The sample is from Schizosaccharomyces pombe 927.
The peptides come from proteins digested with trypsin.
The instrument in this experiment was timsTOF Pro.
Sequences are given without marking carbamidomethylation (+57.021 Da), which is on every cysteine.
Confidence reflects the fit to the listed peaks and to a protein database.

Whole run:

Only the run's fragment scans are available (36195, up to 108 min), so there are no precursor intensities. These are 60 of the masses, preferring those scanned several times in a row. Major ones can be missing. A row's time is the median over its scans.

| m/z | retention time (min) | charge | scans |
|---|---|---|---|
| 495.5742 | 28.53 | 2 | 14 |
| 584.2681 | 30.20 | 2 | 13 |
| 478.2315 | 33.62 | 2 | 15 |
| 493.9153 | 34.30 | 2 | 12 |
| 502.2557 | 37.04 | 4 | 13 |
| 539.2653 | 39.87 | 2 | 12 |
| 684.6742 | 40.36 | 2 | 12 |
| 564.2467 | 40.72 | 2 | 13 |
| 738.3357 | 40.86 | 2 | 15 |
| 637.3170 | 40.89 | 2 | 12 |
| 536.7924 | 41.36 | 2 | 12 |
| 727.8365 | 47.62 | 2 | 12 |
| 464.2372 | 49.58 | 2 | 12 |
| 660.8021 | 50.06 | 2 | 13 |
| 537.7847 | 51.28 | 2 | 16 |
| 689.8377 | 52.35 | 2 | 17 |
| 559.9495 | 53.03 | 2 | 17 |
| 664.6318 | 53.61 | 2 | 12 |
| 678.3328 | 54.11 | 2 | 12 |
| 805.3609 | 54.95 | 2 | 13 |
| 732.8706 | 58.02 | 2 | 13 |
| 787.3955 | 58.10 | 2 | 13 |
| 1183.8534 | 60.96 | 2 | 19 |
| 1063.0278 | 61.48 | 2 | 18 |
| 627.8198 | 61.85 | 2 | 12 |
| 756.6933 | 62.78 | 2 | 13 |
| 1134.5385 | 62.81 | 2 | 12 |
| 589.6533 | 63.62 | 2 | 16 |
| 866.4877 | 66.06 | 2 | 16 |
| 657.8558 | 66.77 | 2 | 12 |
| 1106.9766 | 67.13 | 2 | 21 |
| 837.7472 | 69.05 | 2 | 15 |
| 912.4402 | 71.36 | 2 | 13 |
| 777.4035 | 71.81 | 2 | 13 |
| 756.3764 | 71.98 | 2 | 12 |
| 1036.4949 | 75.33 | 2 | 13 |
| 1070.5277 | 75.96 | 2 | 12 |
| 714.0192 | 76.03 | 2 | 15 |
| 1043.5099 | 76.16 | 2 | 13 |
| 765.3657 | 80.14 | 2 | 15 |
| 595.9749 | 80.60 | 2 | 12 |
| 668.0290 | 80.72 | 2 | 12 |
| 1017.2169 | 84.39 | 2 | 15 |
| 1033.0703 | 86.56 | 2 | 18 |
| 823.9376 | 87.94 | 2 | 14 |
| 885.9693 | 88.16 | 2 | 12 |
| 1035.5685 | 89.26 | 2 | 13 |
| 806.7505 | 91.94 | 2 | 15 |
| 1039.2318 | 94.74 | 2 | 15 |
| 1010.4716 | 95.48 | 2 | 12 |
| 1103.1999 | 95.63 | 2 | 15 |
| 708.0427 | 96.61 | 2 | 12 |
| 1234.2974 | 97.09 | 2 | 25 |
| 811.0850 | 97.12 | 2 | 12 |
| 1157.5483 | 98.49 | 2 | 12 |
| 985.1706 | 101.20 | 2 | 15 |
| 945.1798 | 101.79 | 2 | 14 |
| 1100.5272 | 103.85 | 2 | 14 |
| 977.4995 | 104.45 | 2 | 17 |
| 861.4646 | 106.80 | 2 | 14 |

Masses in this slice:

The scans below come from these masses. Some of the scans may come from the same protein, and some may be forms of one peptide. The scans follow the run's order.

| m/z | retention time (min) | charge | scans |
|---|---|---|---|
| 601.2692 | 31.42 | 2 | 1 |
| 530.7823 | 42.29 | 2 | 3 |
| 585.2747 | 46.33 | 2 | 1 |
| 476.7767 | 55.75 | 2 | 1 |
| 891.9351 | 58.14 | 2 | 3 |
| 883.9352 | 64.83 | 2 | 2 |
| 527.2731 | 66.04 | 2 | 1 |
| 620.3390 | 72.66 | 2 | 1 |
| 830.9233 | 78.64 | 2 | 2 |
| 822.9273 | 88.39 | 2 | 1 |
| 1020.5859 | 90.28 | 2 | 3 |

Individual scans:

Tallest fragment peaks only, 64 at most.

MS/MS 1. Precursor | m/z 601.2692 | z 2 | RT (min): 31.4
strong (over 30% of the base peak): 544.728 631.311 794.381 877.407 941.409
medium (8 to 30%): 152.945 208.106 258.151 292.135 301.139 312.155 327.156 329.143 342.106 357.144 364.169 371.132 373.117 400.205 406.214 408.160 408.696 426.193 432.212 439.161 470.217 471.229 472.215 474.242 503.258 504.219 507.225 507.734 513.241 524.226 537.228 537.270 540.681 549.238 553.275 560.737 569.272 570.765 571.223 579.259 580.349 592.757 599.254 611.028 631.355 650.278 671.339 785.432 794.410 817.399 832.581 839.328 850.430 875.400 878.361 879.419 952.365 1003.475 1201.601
Possible identities: {"LM[Oxidation]M[Oxidation]YQAQER": "confident, 99%"}
From: Chromatin structure-remodeling complex subunit rsc9 (rsc9, Q9P7W8)
Assignments:
329.143,int. AQE
408.160,b3
432.212,y3
439.161,int. M[Oxidation]YQ
503.258,y4
507.225,b4-CH4SO
544.728,y8++
569.272,prec-CH4SO++
571.223,b4
592.757,prec-NH3++
631.311,y5
794.381,y6
877.407,y7-CH4SO
941.409,y7

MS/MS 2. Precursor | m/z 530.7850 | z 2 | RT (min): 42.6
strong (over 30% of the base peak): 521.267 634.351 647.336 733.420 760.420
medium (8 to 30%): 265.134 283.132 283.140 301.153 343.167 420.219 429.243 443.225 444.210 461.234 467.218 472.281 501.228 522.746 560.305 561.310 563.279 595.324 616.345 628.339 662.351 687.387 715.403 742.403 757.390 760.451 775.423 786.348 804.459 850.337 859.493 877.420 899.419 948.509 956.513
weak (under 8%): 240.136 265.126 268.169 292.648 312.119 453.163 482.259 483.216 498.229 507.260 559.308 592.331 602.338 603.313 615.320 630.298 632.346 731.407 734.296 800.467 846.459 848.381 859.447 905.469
Possible identities: {"NSVLSVENAK": "confident, 99%"}
From: Chromatin structure-remodeling complex subunit rsc9 (rsc9, Q9P7W8)
Assignments:
283.140,b3-H2O
301.153,b3
443.225,y4-H2O
444.210,y4-NH3
461.234,y4
560.305,y5
647.336,y6
742.403,y7-H2O
760.420,y7
859.493,y8

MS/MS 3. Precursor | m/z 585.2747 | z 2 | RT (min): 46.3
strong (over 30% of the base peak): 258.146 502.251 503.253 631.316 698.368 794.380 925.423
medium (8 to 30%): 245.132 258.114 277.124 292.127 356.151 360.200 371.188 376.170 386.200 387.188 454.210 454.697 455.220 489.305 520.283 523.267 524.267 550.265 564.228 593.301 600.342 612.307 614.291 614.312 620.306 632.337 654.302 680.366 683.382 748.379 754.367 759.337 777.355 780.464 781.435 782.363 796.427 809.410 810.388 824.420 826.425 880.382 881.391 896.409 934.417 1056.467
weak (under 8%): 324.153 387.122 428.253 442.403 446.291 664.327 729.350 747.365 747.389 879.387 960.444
Relative to scan 1, the neutral mass is about 31.99 Da lighter. The peaks in common include that scan's y4, y5 and y6. Moved by the same mass: that scan's b3 to 376.170.
Possible identities: {"LMMYQAQER": "confident, 99%"}
From: Chromatin structure-remodeling complex subunit rsc9 (rsc9, Q9P7W8)
Assignments:
245.132,b2
376.170,b3
454.210,y7-H2O++
454.697,y7-NH3++
503.253,y4
614.291,y5-NH3
631.316,y5
777.355,y6-NH3
794.380,y6
925.423,y7
1056.467,y8

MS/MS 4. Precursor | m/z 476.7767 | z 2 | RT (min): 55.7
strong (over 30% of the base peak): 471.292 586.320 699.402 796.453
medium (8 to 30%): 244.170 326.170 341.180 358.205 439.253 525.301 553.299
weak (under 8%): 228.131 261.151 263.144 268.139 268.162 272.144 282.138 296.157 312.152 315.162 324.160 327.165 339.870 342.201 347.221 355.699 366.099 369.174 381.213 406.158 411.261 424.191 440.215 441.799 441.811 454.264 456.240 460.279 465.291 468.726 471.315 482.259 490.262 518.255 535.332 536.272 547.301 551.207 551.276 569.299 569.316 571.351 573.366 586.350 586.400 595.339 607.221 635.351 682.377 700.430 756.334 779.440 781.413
Possible identities: {"GVPIDINPK": "confident, 99%"}
From: Chromatin structure-remodeling complex subunit rsc9 (rsc9, Q9P7W8)
Assignments:
326.170,int. PID
341.180,y3-NH3
342.201,int. IDI
358.205,y3
439.253,y8-H2O++
440.215,int. DINP
454.264,y4-NH3
456.240,int. IDIN
471.292,y4
482.259,b5
553.299,int. PIDIN
569.299,y5-NH3
586.320,y5
595.339,b6
682.377,y6-NH3
699.402,y6
796.453,y7

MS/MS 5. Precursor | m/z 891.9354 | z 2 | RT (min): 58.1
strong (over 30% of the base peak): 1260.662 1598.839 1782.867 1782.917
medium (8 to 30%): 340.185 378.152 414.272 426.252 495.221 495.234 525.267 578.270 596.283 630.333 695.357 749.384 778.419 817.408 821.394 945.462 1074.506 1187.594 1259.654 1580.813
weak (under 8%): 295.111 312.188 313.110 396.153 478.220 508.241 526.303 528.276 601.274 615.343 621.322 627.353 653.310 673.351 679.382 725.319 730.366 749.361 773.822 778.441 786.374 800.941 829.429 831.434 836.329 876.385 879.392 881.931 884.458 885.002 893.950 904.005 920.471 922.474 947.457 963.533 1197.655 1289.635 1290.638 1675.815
Possible identities: {"FM[Oxidation]TVTIENSESNPAVK": "confident, 99%"}
From: Chromatin structure-remodeling complex subunit rsc9 (rsc9, Q9P7W8)
Assignments:
295.111,b2
378.152,b3-H2O
396.153,b3
414.272,y4
495.221,b4
578.270,b5-H2O
596.283,b5
615.343,y6
831.434,y8
945.462,y9
1074.506,y10
1187.594,y11
1782.867,prec

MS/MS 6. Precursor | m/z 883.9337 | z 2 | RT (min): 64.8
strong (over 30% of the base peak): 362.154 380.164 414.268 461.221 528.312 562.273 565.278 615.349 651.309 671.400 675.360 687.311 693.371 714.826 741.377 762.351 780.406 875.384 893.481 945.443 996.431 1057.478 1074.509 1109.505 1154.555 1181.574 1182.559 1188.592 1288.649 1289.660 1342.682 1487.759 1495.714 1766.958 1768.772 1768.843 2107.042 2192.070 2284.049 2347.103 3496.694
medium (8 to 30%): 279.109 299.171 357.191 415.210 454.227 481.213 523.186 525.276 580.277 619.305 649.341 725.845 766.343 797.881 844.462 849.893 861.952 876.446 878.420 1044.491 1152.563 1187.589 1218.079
Compared with scan 5, this peptide measures about 16.00 Da lighter. Shared peaks include that scan's y4, y6, y10 and y11. Shifted by that mass: scan 5's b5 to 580.277.
Possible identities: {"FMTVTIENSESNPAVK": "probable, 90%"}
From: Chromatin structure-remodeling complex subunit rsc9 (rsc9, Q9P7W8)
Assignments:
362.154,b3-H2O
380.164,b3
414.268,y4
461.221,b4-H2O
528.312,y5
562.273,b5-H2O
580.277,b5
615.349,y6
675.360,b6-H2O
693.371,b6
1057.478,y10-NH3
1074.509,y10
1187.589,y11
1288.649,y12
1289.660,y12 iso1

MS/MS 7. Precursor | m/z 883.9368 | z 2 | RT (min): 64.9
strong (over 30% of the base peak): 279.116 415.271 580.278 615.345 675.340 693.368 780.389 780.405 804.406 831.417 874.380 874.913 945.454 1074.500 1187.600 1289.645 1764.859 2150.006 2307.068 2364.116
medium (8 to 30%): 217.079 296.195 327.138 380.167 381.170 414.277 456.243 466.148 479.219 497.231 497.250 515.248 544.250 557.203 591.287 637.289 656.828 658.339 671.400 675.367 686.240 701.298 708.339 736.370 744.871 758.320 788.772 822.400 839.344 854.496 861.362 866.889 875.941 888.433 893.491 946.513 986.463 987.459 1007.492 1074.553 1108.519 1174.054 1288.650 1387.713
Same precursor as scan 6 and at about the same time. The peaks in common include that scan's b3, b5, b6, y4, y6, y10, y11 and y12.
Possible identities: {"FMTVTIENSESNPAVK": "confident, 99%"}
From: Chromatin structure-remodeling complex subunit rsc9 (rsc9, Q9P7W8)
Assignments:
279.116,b2
380.167,b3
414.277,y4
580.278,b5
615.345,y6
675.367,b6-H2O
693.368,b6
736.370,y14-NH3++
744.871,y14++
804.406,b7-H2O
822.400,b7
831.417,y8
874.913,prec-H2O++
945.454,y9
1074.500,y10
1187.600,y11
1288.650,y12
1289.645,y12 iso1
1387.713,y13

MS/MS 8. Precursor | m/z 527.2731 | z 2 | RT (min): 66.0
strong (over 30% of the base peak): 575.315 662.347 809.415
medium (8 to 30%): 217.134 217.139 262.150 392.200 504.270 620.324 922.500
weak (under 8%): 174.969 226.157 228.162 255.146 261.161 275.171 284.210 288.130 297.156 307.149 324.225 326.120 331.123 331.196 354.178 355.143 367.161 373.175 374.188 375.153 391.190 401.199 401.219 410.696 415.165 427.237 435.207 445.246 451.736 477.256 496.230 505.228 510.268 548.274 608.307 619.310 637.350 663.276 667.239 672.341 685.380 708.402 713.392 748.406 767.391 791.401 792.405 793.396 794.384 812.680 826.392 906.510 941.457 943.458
Possible identities: {"MLFSAIESR": "confident, 99%"}
From: Chromatin structure-remodeling complex subunit rsc9 (rsc9, Q9P7W8)
Assignments:
217.139,a2
261.161,int. LF
262.150,y2
374.188,b3-H2O
391.190,y3
392.200,b3
575.315,y5
662.347,y6
791.401,y7-H2O
809.415,y7
922.500,y8

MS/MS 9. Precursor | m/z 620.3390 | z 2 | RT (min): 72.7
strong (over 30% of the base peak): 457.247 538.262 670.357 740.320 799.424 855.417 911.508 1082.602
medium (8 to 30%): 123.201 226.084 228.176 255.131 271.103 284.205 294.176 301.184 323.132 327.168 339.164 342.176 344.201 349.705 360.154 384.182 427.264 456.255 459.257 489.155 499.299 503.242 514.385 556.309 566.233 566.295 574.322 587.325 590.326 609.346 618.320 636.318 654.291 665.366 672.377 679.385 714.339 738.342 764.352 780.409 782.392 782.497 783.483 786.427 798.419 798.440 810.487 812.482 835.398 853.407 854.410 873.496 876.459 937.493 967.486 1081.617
Possible identities: {"SAGILQNVYFK": "confident, 99%"}
From: Chromatin structure-remodeling complex subunit rsc9 (rsc9, Q9P7W8)
Assignments:
294.176,y2
327.168,y5-NH3++
342.176,int. QNV
456.255,y7++
457.247,y3
556.309,y4
670.357,y5
798.419,y6
911.508,y7
1081.617,y9

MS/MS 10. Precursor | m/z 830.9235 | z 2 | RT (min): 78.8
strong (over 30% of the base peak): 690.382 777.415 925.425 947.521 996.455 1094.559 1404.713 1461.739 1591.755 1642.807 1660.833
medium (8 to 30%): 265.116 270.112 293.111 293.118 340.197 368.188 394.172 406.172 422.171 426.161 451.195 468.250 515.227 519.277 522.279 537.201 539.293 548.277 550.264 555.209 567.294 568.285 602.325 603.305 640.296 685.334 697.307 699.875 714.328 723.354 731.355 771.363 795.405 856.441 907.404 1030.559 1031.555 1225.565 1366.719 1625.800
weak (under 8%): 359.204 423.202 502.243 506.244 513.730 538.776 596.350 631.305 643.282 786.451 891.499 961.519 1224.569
Possible identities: {"AQGPNVM[Oxidation]GISPADFIK": "probable, 90%"}
From: Chromatin structure-remodeling complex subunit rsc9 (rsc9, Q9P7W8)
Assignments:
451.195,b5-NH3
515.227,int. PNVM[Oxidation]G
538.776,y10-H2O++
539.293,a6
550.264,b6-NH3
567.294,b6
690.382,y6
697.307,b7-NH3
714.328,b7
777.415,y7
795.405,y15++
947.521,y9
1030.559,y10-CH4SO
1094.559,y10
1404.713,y13
1461.739,y14
1660.833,prec

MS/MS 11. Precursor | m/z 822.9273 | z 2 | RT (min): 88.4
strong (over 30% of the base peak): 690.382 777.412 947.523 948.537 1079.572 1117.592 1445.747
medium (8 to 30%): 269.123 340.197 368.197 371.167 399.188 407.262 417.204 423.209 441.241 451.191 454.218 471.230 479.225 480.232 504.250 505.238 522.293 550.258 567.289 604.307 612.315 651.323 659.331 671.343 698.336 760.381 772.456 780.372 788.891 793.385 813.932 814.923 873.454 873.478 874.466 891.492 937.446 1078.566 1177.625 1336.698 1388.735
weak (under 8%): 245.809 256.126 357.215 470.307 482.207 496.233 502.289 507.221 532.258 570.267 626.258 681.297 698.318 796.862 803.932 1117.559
Against scan 10, this peptide measures about 15.99 Da lighter. Recurring here: that scan's b6, y6, y7 and y9. Moved by the same mass: that scan's b7 to 698.336, y10 to 1078.566, y13 to 1388.735, y14 to 1445.747.
Possible identities: {"AQGPNVMGISPADFIK": "confident, 99%"}
From: Chromatin structure-remodeling complex subunit rsc9 (rsc9, Q9P7W8)
Assignments:
269.123,int. GPN
407.262,y3
451.191,b5-NH3
522.293,y4
550.258,b6-NH3
567.289,b6
612.315,int. PNVMGI
681.297,b7-NH3
690.382,y6
698.336,b7
760.381,y7-NH3
777.412,y7
813.932,prec-H2O++
873.478,y8-NH3
937.446,b10-H2O
947.523,y9
1078.566,y10
1177.625,y11
1388.735,y13
1445.747,y14

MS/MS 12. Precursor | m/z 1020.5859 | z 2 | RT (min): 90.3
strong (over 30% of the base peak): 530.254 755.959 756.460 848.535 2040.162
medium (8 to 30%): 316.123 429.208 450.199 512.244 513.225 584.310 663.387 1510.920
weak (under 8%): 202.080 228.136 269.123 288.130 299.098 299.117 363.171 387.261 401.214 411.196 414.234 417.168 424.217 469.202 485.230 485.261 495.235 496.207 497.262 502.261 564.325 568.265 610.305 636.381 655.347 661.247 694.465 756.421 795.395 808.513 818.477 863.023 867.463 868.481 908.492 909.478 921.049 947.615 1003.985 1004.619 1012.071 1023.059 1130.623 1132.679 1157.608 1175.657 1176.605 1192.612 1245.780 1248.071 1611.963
Possible identities: {"NSNLTPPALGAGVPGPPLLVR": "confident, 99%"}
From: Chromatin structure-remodeling complex subunit rsc9 (rsc9, Q9P7W8)
Assignments:
202.080,b2
228.136,int. NL
288.130,a3
299.098,b3-NH3
316.123,b3
401.214,a4
411.196,b4-H2O
429.208,b4
502.261,a5
512.244,b5-H2O
513.225,b5-NH3
530.254,b5
694.465,y6
755.959,y16++
756.460,y16++ iso1
795.395,b8
848.535,y8
863.023,y18++
908.492,b9
947.615,y9
1004.619,y10
1012.071,prec-NH3++
1132.679,y12
1192.612,b13
1245.780,y13
1510.920,y16
1611.963,y17
2040.162,prec

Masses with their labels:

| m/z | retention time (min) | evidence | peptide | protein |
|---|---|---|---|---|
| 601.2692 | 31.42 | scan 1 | LM[Oxidation]M[Oxidation]YQAQER | rsc9 |
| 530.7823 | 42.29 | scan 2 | NSVLSVENAK | rsc9 |
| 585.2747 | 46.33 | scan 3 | LMMYQAQER | rsc9 |
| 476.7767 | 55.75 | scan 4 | GVPIDINPK | rsc9 |
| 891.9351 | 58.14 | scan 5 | FM[Oxidation]TVTIENSESNPAVK | rsc9 |
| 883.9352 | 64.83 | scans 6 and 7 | FMTVTIENSESNPAVK | rsc9 |
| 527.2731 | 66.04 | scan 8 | MLFSAIESR | rsc9 |
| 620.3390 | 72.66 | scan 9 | SAGILQNVYFK | rsc9 |
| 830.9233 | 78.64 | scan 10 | AQGPNVM[Oxidation]GISPADFIK | rsc9 |
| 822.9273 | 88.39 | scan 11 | AQGPNVMGISPADFIK | rsc9 |
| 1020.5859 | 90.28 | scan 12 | NSNLTPPALGAGVPGPPLLVR | rsc9 |

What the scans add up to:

- Scans 1, 2, 3, 4, 5, 6, 7, 8, 9, 10, 11 and 12: 8 peptides of Chromatin structure-remodeling complex subunit rsc9 (rsc9, Q9P7W8). These scans cover residues 38-46, 92-102, 226-246, 325-334, 480-504, 562-577 and 749-757 of its 780 residues.